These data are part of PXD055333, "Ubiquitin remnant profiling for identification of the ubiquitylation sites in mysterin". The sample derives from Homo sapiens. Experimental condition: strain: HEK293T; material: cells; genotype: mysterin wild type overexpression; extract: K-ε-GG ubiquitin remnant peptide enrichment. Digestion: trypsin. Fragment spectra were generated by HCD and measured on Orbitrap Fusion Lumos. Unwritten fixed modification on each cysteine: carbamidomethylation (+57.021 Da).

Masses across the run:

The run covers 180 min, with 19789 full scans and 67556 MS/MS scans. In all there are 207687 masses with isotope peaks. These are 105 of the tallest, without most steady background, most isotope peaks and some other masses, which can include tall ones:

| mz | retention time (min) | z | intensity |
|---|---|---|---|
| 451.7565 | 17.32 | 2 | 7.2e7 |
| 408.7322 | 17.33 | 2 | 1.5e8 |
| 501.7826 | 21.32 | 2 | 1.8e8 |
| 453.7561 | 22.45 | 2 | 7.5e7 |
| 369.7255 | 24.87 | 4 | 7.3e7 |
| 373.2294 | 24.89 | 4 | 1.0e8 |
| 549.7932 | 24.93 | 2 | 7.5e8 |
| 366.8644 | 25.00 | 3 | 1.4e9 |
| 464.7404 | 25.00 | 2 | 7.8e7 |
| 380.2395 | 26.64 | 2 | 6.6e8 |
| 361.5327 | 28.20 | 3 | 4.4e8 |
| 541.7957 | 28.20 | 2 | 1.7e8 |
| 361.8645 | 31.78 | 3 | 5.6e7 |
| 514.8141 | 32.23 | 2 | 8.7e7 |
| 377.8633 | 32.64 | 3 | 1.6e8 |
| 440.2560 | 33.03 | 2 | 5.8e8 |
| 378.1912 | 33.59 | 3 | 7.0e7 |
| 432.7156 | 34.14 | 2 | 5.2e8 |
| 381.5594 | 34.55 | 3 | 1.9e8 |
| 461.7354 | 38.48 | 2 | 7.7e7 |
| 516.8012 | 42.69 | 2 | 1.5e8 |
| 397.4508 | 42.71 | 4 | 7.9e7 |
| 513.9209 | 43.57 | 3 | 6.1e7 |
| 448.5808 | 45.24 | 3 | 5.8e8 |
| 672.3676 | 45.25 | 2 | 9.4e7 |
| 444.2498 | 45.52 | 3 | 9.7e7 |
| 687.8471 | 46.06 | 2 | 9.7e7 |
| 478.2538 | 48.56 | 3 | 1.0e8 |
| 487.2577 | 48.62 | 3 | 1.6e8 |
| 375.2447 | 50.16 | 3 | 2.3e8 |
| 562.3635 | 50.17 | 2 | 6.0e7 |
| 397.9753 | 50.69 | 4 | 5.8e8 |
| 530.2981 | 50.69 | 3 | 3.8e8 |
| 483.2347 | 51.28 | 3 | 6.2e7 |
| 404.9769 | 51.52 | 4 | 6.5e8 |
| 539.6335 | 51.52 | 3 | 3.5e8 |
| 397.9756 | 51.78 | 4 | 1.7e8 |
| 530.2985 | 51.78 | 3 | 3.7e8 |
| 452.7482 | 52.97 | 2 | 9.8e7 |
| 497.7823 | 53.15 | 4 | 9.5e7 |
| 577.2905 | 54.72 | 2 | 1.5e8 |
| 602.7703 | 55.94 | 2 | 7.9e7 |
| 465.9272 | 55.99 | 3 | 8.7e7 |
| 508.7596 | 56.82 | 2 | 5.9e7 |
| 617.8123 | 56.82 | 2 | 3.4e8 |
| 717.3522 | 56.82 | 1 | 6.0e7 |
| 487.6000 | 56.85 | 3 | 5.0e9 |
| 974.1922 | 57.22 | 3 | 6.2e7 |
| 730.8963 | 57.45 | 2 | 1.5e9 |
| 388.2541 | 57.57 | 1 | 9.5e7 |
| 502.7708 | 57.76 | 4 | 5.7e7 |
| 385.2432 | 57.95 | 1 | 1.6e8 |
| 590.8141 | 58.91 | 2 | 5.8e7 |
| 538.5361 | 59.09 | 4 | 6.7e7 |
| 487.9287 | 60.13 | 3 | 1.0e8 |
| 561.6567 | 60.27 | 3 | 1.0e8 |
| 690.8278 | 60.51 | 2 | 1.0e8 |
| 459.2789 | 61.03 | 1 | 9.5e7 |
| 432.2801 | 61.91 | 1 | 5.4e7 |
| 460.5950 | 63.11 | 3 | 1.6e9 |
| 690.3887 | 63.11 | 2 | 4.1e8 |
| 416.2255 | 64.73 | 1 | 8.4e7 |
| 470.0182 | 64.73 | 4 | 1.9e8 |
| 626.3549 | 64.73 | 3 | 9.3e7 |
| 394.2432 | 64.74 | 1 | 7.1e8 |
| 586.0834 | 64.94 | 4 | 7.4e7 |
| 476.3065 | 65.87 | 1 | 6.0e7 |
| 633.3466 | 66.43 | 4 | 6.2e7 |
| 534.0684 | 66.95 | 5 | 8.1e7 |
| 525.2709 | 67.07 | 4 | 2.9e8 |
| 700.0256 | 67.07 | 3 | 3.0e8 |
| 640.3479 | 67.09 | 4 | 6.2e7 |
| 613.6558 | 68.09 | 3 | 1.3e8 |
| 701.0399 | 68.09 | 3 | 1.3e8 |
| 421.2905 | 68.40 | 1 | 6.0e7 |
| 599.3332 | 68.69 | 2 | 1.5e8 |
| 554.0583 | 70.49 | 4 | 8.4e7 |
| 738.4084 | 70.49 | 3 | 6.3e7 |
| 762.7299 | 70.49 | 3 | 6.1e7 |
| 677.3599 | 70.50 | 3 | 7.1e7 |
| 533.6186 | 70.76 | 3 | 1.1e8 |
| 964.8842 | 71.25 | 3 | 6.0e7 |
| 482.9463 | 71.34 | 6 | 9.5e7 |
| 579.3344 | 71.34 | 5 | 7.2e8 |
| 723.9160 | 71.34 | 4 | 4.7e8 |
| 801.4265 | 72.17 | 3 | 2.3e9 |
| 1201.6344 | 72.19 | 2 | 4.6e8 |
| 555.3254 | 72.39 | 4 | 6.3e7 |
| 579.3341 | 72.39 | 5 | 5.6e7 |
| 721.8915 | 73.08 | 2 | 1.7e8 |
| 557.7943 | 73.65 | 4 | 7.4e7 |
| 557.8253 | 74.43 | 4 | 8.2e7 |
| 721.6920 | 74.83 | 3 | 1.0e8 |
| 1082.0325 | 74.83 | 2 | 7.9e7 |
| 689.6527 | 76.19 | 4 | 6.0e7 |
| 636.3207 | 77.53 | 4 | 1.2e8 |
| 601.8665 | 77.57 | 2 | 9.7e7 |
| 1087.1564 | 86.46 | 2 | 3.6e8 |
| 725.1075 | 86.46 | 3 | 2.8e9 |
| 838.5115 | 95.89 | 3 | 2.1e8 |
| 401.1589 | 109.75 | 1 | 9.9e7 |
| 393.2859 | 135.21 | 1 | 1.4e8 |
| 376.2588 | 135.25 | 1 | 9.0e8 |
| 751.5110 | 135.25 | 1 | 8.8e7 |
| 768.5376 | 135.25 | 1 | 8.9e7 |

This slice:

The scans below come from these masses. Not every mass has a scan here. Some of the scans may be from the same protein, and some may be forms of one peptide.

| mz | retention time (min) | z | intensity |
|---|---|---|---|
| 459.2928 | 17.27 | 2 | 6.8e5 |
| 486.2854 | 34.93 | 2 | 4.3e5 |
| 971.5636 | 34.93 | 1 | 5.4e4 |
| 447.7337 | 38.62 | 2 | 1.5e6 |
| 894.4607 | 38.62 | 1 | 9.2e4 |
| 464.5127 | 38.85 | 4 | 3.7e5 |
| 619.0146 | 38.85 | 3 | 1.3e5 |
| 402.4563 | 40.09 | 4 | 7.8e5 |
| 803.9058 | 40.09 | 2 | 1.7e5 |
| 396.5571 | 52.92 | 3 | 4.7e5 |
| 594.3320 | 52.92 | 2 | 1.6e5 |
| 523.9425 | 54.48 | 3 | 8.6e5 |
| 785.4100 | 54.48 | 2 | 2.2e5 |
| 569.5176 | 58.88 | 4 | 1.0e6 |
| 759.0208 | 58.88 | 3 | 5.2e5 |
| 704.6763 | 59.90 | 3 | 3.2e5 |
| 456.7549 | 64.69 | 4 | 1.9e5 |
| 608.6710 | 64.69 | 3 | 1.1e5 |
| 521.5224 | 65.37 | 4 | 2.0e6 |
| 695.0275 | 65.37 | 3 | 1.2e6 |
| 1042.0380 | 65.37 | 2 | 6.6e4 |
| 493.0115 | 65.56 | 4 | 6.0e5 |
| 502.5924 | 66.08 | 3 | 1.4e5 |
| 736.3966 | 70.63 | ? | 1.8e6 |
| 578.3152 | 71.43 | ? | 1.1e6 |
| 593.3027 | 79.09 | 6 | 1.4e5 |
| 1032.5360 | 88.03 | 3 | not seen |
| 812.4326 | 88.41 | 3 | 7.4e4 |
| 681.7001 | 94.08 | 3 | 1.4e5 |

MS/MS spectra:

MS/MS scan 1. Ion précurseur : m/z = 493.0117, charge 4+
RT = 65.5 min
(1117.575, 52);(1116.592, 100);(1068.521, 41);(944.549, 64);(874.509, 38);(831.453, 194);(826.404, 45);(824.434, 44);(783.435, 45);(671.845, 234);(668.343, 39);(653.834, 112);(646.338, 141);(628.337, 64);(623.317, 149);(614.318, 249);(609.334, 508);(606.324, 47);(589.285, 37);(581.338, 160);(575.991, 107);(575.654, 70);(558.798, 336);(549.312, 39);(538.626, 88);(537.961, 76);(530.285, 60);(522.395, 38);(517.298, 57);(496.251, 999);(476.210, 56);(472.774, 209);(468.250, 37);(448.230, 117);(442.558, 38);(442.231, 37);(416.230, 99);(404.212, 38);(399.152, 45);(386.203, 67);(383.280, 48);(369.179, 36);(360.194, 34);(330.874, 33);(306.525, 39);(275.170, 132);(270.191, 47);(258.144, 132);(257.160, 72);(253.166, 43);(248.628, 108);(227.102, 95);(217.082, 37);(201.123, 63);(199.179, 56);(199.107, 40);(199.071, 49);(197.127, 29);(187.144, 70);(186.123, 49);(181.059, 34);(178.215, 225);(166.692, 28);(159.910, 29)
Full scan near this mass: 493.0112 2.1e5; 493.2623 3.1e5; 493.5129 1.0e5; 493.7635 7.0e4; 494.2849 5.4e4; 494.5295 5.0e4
Peak assignments:
y2 275.170
y3 404.212
y4 517.298
y5 646.338
y7 831.453
y7++ 416.230
y8 944.549
y8++ 472.774
y9++ 530.285
y10 1116.592
y10++ 558.798
y11++ 623.317
y12++ 671.845
y12+++ 448.230
y14+++ 537.961
y15+++ 575.654
y2-H2O 257.160
y2-NH3 258.144
y3-H2O 386.203
y11-H2O++ 614.318
b4-H2O 496.251
b4-H2O++ 248.628
b5-H2O 609.334
b12-NH3++ 653.834
a2 217.082
internal GK 186.123
internal PE-CO 199.107
internal PE 227.102
internal LR 270.191
internal PEGD 399.152
y15+++ M+1 575.991
What it could be:
  EDLRLPEGDLGKEIEQK | very strong, 99%
From: Eukaryotic translation initiation factor 5A-1 (EIF5A, P63241) (or a close relative)

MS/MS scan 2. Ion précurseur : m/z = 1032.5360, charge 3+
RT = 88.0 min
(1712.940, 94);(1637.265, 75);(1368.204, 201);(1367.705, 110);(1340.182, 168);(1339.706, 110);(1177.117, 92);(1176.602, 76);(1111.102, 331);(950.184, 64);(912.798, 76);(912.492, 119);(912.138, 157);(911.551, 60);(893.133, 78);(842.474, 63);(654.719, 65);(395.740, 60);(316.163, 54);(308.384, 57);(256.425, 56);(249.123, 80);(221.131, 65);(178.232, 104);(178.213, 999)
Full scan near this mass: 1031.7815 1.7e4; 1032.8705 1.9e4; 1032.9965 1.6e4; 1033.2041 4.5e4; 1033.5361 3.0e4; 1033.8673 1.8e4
Peak assignments:
y18++ 1111.102
y19++ 1176.602
y24++ 1367.705
y24+++ 912.138
b2 249.123
b25++ 1340.182
a2 221.131
y24++ M+1 1368.204
What it could be:
  TFIGPGGNMPGYLRPETAQGIFLNFK[+114.0429]R | weak, 60%
From: Glycine--tRNA ligase (GARS1, P41250), if the peptide is right

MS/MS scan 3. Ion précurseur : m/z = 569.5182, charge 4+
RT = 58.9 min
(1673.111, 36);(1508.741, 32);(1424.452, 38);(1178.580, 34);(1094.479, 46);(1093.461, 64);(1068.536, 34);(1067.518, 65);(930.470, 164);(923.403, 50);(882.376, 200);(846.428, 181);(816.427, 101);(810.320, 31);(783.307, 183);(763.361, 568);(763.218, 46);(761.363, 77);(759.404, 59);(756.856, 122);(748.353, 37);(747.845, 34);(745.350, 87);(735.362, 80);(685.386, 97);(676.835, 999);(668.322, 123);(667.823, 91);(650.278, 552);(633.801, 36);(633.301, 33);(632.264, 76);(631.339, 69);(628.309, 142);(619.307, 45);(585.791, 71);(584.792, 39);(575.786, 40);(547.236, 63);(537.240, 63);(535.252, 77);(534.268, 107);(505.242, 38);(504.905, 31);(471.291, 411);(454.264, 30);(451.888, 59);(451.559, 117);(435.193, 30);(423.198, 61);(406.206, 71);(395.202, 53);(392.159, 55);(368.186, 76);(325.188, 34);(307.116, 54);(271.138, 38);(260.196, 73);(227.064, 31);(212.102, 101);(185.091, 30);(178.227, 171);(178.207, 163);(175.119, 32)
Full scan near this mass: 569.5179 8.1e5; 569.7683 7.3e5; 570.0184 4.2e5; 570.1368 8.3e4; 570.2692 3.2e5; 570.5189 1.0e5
Peak assignments:
y2 260.196
y4 471.291
y6 685.386
y7 816.427
y8 930.470
y9 1067.518
y9++ 534.268
y10++ 584.792
y11++ 628.309
y12++ 676.835
y12+++ 451.559
y13++ 756.856
y13+++ 504.905
b2 406.206
b3 535.252
b4 650.278
b5 763.361
y4-NH3 454.264
y10-H2O++ 575.786
y11-H2O++ 619.307
y12-H2O++ 667.823
y12-NH3++ 668.322
y13-H2O++ 747.845
b4-H2O 632.264
b5-H2O 745.350
a5 735.362
internal PS 185.091
internal PN 212.102
internal PNI 325.188
internal PSTH 423.198
internal PSTHN 537.240
y13+++ M+1 505.242
y13-H2O++ M+1 748.353
What it could be:
  K[+114.0429]YEDICPSTHNMDVPNIK | very strong, 99%
From: Eukaryotic translation initiation factor 5A-1 (EIF5A, P63241) (or a close relative)

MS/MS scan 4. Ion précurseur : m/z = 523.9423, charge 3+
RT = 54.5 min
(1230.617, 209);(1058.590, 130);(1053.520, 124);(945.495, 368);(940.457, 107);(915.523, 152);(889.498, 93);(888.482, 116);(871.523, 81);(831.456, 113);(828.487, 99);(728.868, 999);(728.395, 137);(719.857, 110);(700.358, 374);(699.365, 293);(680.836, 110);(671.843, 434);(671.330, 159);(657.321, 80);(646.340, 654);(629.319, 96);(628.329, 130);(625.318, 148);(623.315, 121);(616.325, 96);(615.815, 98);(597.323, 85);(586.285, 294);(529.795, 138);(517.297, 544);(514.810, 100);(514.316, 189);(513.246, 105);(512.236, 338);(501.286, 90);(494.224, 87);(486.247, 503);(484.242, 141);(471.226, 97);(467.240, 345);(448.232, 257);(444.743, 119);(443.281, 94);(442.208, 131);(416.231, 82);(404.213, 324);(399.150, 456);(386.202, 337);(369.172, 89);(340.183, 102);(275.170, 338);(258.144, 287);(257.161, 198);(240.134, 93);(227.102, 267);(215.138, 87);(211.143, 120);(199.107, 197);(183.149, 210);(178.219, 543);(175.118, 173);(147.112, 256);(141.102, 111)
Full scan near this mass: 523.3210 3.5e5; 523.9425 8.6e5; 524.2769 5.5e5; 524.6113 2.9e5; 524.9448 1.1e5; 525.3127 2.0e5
Relative to scan 1, the neutral mass is about 399.21 Da lighter. Recurring here: scan 1's y2, y3, y4 and y5.
Peak assignments:
y1 147.112
y2 275.170
y3 404.213
y4 517.297
y5 646.340
y6 888.482
y6++ 444.743
y7 945.495
y8 1058.590
y8++ 529.795
y10 1230.617
y10++ 615.815
y12++ 728.868
y12+++ 486.247
b2 211.143
b3 340.183
b5 512.236
b6 625.318
b9 1053.520
y2-H2O 257.161
y2-NH3 258.144
y3-H2O 386.202
y5-H2O 628.329
y5-NH3 629.319
y11-H2O++ 671.330
y12-H2O++ 719.857
b5-H2O 494.224
a2 183.149
a5 484.242
a6 597.323
internal PE-CO 199.107
internal PE 227.102
internal PEGD 399.150
What it could be:
  LPEGDLGK[+114.0429]EIEQK | very strong, 99%
From: Eukaryotic translation initiation factor 5A-1 (EIF5A, P63241) (or a close relative)

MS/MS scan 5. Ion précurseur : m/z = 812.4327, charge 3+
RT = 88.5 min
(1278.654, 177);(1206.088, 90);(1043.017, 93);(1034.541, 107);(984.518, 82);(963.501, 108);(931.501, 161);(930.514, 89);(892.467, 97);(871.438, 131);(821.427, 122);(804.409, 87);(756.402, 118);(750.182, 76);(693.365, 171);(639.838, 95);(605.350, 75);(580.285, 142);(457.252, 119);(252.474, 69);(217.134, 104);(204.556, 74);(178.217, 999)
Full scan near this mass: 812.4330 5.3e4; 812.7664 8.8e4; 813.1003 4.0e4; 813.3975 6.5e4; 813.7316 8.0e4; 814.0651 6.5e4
Peak assignments:
y5 580.285
y6 693.365
y7 821.427
y8 892.467
y9 963.501
y10 1034.541
y12 1278.654
y12++ 639.838
y7-NH3 804.409
What it could be:
  LLEFNQGK[+114.0429]LPFAAAQIGNSFR | strong, 90%
From: Glycine--tRNA ligase (GARS1, P41250)

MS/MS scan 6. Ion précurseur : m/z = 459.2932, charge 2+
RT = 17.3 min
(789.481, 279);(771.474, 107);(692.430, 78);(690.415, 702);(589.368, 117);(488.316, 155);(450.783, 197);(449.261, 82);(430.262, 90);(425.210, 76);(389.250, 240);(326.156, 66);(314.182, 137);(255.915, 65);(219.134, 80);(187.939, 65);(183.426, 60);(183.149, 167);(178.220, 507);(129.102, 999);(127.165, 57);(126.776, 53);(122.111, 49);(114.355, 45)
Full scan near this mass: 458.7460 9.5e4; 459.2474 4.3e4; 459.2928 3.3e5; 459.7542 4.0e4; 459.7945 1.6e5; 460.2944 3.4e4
Peak assignments:
y2 389.250
y3 488.316
y4 589.368
y5 690.415
y6 789.481
b4 430.262
b6 771.474
y1-H2O 129.102
p-NH3++ 450.783
What it could be:
  KVTTVK[+114.0429]K | strong, 85%
  KVTTVKK[+114.0429] | very weak, 15%
From: Rab5 GDP/GTP exchange factor (RABGEF1, Q9UJ41)

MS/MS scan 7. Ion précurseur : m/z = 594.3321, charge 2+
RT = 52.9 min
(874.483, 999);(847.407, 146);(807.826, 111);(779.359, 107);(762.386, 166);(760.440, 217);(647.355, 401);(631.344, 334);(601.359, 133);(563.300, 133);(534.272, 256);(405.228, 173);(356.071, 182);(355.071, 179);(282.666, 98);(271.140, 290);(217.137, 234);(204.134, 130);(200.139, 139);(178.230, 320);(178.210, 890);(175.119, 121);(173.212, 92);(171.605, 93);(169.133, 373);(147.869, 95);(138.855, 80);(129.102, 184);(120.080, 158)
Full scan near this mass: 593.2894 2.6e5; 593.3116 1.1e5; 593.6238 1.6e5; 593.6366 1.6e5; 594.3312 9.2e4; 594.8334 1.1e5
Peak assignments:
y1 175.119
y3 405.228
y4 534.272
y5 647.355
y6 760.440
y7 874.483
What it could be:
  AK[+114.0429]NLIEVMR | very strong, 99%
From: Sorting and assembly machinery component 50 homolog (SAMM50, Q9Y512)

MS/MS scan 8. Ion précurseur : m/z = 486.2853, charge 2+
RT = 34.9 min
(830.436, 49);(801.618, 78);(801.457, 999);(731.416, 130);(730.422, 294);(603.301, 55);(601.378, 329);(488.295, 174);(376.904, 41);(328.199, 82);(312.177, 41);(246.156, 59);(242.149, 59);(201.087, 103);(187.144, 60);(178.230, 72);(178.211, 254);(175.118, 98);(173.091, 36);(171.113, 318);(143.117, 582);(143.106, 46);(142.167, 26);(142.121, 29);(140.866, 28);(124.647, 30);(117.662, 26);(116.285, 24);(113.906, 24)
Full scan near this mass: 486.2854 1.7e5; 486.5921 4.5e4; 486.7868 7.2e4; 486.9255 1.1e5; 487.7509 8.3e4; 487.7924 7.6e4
Peak assignments:
y1 175.118
y2 246.156
y3 488.295
y4 601.378
y5 730.422
y6 801.457
b2 171.113
b3 242.149
a2 143.117
internal AE-CO 173.091
internal AE 201.087
What it could be:
  AVAELK[+114.0429]AR | very strong, 99%
From: Glycine--tRNA ligase (GARS1, P41250)

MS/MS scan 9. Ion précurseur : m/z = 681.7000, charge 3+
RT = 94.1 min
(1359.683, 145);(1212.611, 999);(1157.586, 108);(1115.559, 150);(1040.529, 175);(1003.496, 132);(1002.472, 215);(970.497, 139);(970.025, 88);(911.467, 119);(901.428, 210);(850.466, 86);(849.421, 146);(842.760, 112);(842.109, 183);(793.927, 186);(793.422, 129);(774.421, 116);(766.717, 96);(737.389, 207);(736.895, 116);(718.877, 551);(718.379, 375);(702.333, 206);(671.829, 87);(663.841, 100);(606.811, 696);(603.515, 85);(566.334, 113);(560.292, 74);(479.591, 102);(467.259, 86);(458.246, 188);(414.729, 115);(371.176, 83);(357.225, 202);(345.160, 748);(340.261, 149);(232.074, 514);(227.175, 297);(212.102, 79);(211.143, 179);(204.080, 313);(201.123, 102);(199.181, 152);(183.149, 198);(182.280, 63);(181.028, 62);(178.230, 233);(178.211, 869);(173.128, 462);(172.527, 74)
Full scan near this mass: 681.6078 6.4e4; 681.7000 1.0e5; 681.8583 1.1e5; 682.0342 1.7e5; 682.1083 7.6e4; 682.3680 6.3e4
Peak assignments:
y5 702.333
y7 901.428
y8 1002.472
y9 1115.559
y10 1212.611
y10++ 606.811
y11 1359.683
y12++ 736.895
y13++ 793.422
b2 232.074
b3 345.160
b4 458.246
y11-NH3++ 671.829
a2 204.080
internal PL-CO 183.149
internal LL-CO 199.181
internal PL 211.143
internal LL 227.175
internal LLL 340.261
y13++ M+1 793.927
What it could be:
  CALLLLFPLTAQHENFR | very strong, 99%
From: Ubiquitin carboxyl-terminal hydrolase isozyme L1 (UCHL1, P09936)

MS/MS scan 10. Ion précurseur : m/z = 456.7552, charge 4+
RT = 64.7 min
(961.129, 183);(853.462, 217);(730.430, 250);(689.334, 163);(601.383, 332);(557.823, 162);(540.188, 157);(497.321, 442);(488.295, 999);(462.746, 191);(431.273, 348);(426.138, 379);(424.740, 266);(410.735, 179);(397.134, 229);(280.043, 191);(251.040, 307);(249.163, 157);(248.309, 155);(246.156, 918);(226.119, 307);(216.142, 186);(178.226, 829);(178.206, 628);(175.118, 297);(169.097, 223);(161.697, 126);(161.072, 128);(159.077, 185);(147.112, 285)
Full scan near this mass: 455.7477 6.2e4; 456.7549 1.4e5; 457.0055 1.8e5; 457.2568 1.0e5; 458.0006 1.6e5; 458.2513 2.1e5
Against scan 8, the neutral mass is about 852.44 Da heavier. The peaks in common include that scan's y1, y2, y3, y4 and y5.
Peak assignments:
y1 175.118
y2 246.156
y3 488.295
y4 601.383
y5 730.430
b2 169.097
b9++ 462.746
What it could be:
  APQVDVDKAVAELK[+114.0429]AR | strong, 90%
From: Glycine--tRNA ligase (GARS1, P41250)

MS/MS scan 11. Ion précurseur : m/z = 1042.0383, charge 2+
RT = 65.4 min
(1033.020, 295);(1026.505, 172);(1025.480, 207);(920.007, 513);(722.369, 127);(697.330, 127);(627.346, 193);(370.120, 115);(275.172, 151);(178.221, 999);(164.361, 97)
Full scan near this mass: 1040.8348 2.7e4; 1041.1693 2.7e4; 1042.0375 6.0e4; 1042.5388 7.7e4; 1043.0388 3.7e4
Peak assignments:
y2 275.172
y15++ 920.007
b5 627.346
b9 1025.480
p-H2O++ 1033.020
What it could be:
  EDLRLPEGDLGK[+114.0429]EIEQK | strong, 90%
From: Eukaryotic translation initiation factor 5A-1 (EIF5A, P63241) (or a close relative)

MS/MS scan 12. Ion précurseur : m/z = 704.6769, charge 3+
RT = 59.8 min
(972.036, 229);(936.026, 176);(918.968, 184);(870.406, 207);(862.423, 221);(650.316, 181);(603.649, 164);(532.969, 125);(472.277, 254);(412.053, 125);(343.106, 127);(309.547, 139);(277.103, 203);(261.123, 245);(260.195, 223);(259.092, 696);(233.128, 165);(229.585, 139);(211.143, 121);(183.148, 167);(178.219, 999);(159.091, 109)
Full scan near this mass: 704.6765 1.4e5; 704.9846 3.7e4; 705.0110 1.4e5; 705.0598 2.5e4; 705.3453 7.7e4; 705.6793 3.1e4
Peak assignments:
y2 277.103
y6 862.423
b2 261.123
b5 650.316
y2-H2O 259.092
a2 233.128
What it could be:
  YPLFEGQETGKK[+114.0429]ETIEE | weak, 50%
  YPLFEGQETGK[+114.0429]KETIEE | weak, 40%
From: Glycine--tRNA ligase (GARS1, P41250)

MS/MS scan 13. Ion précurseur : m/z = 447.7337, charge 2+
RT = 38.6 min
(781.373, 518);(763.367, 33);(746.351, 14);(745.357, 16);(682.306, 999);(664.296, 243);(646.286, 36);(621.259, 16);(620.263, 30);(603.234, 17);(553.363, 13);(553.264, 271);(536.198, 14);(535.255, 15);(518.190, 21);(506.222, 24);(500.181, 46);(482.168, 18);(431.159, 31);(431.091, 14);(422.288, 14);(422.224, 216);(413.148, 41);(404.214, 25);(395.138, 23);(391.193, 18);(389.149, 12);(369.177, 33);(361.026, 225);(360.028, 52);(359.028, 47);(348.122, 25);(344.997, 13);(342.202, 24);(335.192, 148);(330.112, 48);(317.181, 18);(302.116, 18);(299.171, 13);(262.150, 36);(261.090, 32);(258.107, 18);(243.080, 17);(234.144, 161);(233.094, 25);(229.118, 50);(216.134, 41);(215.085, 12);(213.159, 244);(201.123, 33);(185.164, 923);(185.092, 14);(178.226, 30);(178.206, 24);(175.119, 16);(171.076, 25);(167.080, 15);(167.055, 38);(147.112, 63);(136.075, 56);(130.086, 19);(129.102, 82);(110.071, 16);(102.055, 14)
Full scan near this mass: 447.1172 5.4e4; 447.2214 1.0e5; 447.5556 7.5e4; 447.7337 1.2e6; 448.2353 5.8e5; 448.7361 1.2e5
Peak assignments:
y1 147.112
y2 234.144
y3 335.192
y4 422.224
y5 553.264
y6 682.306
y7 781.373
y7++ 391.193
b2 213.159
b3 342.202
y1-H2O 129.102
y1-NH3 130.086
y2-H2O 216.134
y3-H2O 317.181
y4-H2O 404.214
y5-H2O 535.255
y6-H2O 664.296
y7-H2O 763.367
a2 185.164
internal VE-CO 201.123
internal VE 229.118
internal EM-CO 233.094
internal EM-H2O 243.080
internal EM 261.090
internal EMS-H2O 330.112
internal EMS 348.122
immonium E 102.055
What it could be:
  IVEMSTSK | very strong, 99%
From: Eukaryotic translation initiation factor 5A-1 (EIF5A, P63241) (or a close relative)

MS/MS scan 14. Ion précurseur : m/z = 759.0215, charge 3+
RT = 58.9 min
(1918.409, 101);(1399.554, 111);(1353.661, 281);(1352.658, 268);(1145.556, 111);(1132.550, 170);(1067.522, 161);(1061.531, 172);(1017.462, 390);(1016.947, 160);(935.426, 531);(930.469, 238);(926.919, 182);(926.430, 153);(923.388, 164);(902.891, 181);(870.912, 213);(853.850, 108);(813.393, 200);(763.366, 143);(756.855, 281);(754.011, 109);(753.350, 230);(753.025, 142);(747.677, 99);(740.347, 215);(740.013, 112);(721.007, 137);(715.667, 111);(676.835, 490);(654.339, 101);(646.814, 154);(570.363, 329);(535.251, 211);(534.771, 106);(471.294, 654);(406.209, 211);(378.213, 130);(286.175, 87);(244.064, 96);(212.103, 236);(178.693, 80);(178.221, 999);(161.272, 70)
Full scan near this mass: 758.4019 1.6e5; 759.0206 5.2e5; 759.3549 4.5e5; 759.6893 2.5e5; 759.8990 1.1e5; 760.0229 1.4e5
Same neutral mass as scan 3, at another charge and at about the same time. Shared peaks include scan 3's b2, b3, b5, y4, y8, y9, y12++ and y13++.
Peak assignments:
y4 471.294
y5 570.363
y8 930.469
y9 1067.522
y12 1352.658
y12++ 676.835
y13++ 756.855
y14++ 813.393
y15++ 870.912
y16++ 935.426
y17++ 1016.947
b2 406.209
b3 535.251
b5 763.366
b6 923.388
b14++ 902.891
y16-H2O++ 926.430
y16-NH3++ 926.919
a2 378.213
p-H2O+++ 753.025
p-NH3+++ 753.350
internal PN 212.103
y12 M+1 1353.661
What it could be:
  K[+114.0429]YEDICPSTHNMDVPNIK | very strong, 99%
From: Eukaryotic translation initiation factor 5A-1 (EIF5A, P63241) (or a close relative)

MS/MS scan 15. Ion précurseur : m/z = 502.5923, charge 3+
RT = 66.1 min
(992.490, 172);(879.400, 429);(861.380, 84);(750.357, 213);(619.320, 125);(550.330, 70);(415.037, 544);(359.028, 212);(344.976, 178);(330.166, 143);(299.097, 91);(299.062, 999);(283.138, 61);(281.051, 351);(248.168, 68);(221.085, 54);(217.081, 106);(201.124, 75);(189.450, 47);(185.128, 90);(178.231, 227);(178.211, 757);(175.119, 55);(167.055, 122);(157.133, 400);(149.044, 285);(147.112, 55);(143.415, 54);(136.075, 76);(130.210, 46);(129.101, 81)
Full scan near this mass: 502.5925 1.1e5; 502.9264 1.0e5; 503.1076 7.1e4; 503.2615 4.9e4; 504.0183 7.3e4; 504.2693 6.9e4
Peak assignments:
y1 175.119
y4 619.320
y5 750.357
y6 879.400
y7 992.490
b2 185.128
a2 157.133
internal ITD 330.166
What it could be:
  AITDIIEMDSK[+114.0429]R | very strong, 99%
From: Rab5 GDP/GTP exchange factor (RABGEF1, Q9UJ41)

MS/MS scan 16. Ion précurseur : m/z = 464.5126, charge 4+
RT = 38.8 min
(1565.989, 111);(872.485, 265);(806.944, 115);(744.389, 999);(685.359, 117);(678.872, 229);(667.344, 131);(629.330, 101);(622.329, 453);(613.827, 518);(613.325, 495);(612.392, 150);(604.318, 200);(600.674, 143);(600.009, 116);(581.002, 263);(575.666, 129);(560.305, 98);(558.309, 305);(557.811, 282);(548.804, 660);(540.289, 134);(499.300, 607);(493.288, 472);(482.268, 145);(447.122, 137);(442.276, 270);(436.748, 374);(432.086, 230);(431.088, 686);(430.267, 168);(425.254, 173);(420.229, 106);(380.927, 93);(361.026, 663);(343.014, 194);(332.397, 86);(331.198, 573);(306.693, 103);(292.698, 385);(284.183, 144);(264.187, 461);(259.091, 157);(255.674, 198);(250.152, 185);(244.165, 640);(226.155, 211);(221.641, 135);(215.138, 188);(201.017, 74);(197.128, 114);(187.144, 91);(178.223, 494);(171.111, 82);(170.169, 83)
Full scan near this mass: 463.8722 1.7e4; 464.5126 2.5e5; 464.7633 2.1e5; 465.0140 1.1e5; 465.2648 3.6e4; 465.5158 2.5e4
Peak assignments:
y2 244.165
y3 331.198
y4 430.267
y7 744.389
y8 872.485
y8++ 436.748
y9++ 493.288
y10++ 557.811
y11++ 622.329
y12++ 678.872
y14++ 806.944
b3 499.300
b3++ 250.152
b4 612.392
b4++ 306.693
y2-H2O 226.155
y10-H2O++ 548.804
y11-H2O++ 613.325
y11-NH3++ 613.827
b3-NH3 482.268
internal EE 259.091
y10++ M+1 558.309
What it could be:
  K[+114.0429]KQIEELKGQEVSPK | moderate, 65%
  KK[+114.0429]QIEELKGQEVSPK | very weak, 35%
From: Ubiquitin carboxyl-terminal hydrolase isozyme L1 (UCHL1, P09936)

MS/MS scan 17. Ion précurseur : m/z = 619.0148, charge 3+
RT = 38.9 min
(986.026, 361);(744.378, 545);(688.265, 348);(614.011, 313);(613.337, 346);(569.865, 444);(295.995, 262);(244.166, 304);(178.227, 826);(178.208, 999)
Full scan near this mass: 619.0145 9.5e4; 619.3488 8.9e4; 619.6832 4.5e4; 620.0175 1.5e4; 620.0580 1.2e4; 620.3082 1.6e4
Peak assignments:
y2 244.166
y7 744.378
p-NH3+++ 613.337
What it could be:
  KKQIEELK[+114.0429]GQEVSPK | very weak, 35%
  K[+114.0429]KQIEELKGQEVSPK | very weak, 15%
  KK[+114.0429]QIEELKGQEVSPK | very weak, 5%
From: Ubiquitin carboxyl-terminal hydrolase isozyme L1 (UCHL1, P09936), if the peptide is right

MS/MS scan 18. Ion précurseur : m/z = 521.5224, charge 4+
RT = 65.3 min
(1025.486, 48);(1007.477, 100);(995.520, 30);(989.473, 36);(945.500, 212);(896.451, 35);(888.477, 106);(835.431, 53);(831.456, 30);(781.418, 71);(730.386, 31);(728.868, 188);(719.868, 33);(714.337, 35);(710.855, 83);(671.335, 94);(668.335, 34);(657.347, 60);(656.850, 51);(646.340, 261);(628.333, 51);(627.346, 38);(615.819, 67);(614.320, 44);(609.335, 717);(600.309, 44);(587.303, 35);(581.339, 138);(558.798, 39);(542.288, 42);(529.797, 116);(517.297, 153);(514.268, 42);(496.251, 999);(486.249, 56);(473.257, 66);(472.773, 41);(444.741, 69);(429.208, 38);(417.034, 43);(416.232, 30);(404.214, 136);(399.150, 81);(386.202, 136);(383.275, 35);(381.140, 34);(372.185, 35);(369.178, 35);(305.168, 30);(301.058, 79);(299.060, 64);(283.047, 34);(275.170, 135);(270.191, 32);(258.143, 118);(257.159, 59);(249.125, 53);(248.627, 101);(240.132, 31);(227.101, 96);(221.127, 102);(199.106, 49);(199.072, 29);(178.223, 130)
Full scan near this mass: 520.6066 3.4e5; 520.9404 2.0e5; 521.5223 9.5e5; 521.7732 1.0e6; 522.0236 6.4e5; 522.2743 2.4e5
Same neutral mass as scan 11, in a different charge state and at about the same time. Recurring here: scan 11's b5, b9 and y2.
Peak assignments:
y2 275.170
y3 404.214
y4 517.297
y5 646.340
y6 888.477
y6++ 444.741
y7 945.500
y7++ 473.257
y8++ 529.797
y9++ 587.303
y10++ 615.819
y12++ 728.868
y12+++ 486.249
b4 514.268
b5 627.346
b9 1025.486
y2-H2O 257.159
y2-NH3 258.143
y3-H2O 386.202
y5-H2O 628.333
y11-H2O++ 671.335
y12-H2O++ 719.868
b4-H2O 496.251
b4-H2O++ 248.627
b4-NH3++ 249.125
b5-H2O 609.335
b5-H2O++ 305.168
b7-H2O 835.431
b9-H2O 1007.477
b12-NH3++ 710.855
b15-NH3++ 896.451
internal PE-CO 199.106
internal PE 227.101
internal LR 270.191
internal K[+114.0429]E 372.185
internal LRL 383.275
internal PEGD 399.150
internal GK[+114.0429]E 429.208
What it could be:
  EDLRLPEGDLGK[+114.0429]EIEQK | very strong, 99%
From: Eukaryotic translation initiation factor 5A-1 (EIF5A, P63241) (or a close relative)

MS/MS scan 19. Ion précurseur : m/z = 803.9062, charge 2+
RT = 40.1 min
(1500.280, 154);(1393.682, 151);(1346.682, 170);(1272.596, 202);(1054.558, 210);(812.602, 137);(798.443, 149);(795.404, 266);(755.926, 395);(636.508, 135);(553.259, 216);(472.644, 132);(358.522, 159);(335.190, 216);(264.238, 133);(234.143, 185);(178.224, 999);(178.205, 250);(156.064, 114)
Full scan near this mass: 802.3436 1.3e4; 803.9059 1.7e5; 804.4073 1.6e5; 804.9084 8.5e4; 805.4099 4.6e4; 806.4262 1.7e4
Against scan 13, this peptide measures about 712.35 Da heavier. Recurring here: scan 13's y2, y3 and y5. Moved by the same mass: scan 13's b3 to 1054.558 (b8 here).
Peak assignments:
y2 234.143
y3 335.190
y5 553.259
y11 1393.682
b8 1054.558
b10 1272.596
p-NH3++ 795.404
What it could be:
  GRPCK[+114.0429]IVEMSTSK | strong, 90%
From: Eukaryotic translation initiation factor 5A-1 (EIF5A, P63241) (or a close relative)

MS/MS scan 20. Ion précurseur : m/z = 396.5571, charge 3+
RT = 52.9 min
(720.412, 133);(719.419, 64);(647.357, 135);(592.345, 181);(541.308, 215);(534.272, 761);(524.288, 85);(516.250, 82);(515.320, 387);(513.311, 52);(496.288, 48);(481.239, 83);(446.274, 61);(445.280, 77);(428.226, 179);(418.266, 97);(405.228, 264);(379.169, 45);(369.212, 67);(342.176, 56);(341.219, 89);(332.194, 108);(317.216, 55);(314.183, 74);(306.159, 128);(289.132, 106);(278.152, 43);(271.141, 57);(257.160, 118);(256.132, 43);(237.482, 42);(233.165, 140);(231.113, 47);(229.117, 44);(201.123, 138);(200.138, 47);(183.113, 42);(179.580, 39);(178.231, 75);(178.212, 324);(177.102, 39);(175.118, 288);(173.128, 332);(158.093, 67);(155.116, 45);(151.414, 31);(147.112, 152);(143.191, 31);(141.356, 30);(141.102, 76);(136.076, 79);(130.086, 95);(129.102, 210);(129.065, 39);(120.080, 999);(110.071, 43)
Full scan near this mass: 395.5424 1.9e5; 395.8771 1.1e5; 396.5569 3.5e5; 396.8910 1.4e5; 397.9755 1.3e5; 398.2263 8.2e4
The same neutral mass as scan 7, in a different charge state and at about the same time. Recurring here: that scan's y1, y3, y4 and y5.
Peak assignments:
y1 175.118
y2 306.159
y3 405.228
y4 534.272
y5 647.357
b2 314.183
b3 428.226
b4 541.308
y1-NH3 158.093
y2-NH3 289.132
b4-NH3 524.288
a4 513.311
internal NLI 341.219
What it could be:
  AK[+114.0429]NLIEVMR | very strong, 99%
From: Sorting and assembly machinery component 50 homolog (SAMM50, Q9Y512)

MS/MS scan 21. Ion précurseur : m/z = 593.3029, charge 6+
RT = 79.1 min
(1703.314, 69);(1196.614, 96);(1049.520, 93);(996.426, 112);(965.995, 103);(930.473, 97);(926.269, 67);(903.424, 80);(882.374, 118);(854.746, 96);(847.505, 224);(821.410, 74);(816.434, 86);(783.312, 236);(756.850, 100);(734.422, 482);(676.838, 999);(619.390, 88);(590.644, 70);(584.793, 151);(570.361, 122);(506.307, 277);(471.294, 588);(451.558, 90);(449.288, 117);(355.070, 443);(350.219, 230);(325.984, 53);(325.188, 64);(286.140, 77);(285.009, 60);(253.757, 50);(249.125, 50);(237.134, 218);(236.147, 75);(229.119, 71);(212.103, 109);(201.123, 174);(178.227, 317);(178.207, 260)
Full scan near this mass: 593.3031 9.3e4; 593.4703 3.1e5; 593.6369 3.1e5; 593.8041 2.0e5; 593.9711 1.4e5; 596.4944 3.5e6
Peak assignments:
y4 471.294
y4++ 236.147
y5 570.361
y7 816.434
y8 930.473
y10++ 584.793
y12++ 676.838
y12+++ 451.558
y13++ 756.850
y22+++ 903.424
b2 237.134
b3 350.219
b4 449.288
b5 506.307
b6 619.390
b7 734.422
b8 847.505
y9-H2O 1049.520
internal ID-CO 201.123
internal PN 212.103
internal ID 229.119
internal FT 249.125
internal GID 286.140
internal PNI 325.188
What it could be:
  VHLVGIDIFTGKK[+114.0429]YEDICPSTHNMDVPNIK | weak, 45%
  VHLVGIDIFTGK[+114.0429]KYEDICPSTHNMDVPNIK | weak, 45%
From: Eukaryotic translation initiation factor 5A-1 (EIF5A, P63241) (or a close relative)

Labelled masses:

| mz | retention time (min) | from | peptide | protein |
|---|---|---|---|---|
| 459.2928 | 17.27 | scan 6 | KVTTVK[+114.0429]K (site uncertain) | RABGEF1 |
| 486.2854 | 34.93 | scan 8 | AVAELK[+114.0429]AR | GARS1 |
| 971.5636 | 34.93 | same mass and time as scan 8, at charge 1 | AVAELK[+114.0429]AR | GARS1 |
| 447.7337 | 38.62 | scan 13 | IVEMSTSK | EIF5A (or a close relative) |
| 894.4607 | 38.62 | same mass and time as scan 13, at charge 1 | IVEMSTSK | EIF5A (or a close relative) |
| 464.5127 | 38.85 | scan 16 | K[+114.0429]KQIEELKGQEVSPK (site uncertain) | UCHL1 |
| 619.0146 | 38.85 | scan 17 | KKQIEELK[+114.0429]GQEVSPK (only a guess) | UCHL1, if the peptide is right |
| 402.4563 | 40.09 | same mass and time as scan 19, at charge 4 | GRPCK[+114.0429]IVEMSTSK | EIF5A (or a close relative) |
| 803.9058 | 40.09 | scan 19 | GRPCK[+114.0429]IVEMSTSK | EIF5A (or a close relative) |
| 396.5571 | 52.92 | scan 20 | AK[+114.0429]NLIEVMR | SAMM50 |
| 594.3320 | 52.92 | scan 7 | AK[+114.0429]NLIEVMR | SAMM50 |
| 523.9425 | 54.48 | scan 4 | LPEGDLGK[+114.0429]EIEQK | EIF5A (or a close relative) |
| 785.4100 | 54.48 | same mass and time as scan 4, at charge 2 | LPEGDLGK[+114.0429]EIEQK | EIF5A (or a close relative) |
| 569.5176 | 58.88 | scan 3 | K[+114.0429]YEDICPSTHNMDVPNIK | EIF5A (or a close relative) |
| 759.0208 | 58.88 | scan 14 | K[+114.0429]YEDICPSTHNMDVPNIK | EIF5A (or a close relative) |
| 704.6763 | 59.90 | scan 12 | YPLFEGQETGKK[+114.0429]ETIEE (site uncertain) | GARS1 |
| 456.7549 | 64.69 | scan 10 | APQVDVDKAVAELK[+114.0429]AR | GARS1 |
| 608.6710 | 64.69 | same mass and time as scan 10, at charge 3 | APQVDVDKAVAELK[+114.0429]AR | GARS1 |
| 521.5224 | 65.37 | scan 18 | EDLRLPEGDLGK[+114.0429]EIEQK | EIF5A (or a close relative) |
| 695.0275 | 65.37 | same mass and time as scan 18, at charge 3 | EDLRLPEGDLGK[+114.0429]EIEQK | EIF5A (or a close relative) |
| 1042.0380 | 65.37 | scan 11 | EDLRLPEGDLGK[+114.0429]EIEQK | EIF5A (or a close relative) |
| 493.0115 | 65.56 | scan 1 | EDLRLPEGDLGKEIEQK | EIF5A (or a close relative) |
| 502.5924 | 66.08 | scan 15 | AITDIIEMDSK[+114.0429]R | RABGEF1 |
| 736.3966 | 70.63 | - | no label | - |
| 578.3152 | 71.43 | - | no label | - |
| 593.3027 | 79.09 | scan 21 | VHLVGIDIFTGKK[+114.0429]YEDICPSTHNMDVPNIK (site uncertain) | EIF5A (or a close relative) |
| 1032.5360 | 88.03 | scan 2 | TFIGPGGNMPGYLRPETAQGIFLNFK[+114.0429]R (uncertain) | GARS1, if the peptide is right |
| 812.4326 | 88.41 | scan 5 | LLEFNQGK[+114.0429]LPFAAAQIGNSFR | GARS1 |
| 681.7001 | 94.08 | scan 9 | CALLLLFPLTAQHENFR | UCHL1 |

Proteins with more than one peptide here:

- Scans 1, 3, 4, 11, 13, 14, 18, 19 and 21: 6 peptides of Eukaryotic translation initiation factor 5A-1 (EIF5A, P63241). These scans cover residues 35-47, 56-85 and 110-126 of its 154 residues. Each could also come from a close relative.
- Scans 5, 8, 10 and 12: 4 peptides of Glycine--tRNA ligase (GARS1, P41250). These scans cover residues 86-101, 311-331 and 723-739 of its 739 residues. Scan 2 may belong here too.
- Scans 6 and 15: 2 peptides of Rab5 GDP/GTP exchange factor (RABGEF1, Q9UJ41). These scans cover residues 97-103 and 271-282 of its 491 residues.
- Scans 9 and 16: 2 peptides of Ubiquitin carboxyl-terminal hydrolase isozyme L1 (UCHL1, P09936). These scans cover residues 47-78 of its 223 residues. Scan 17 may belong here too.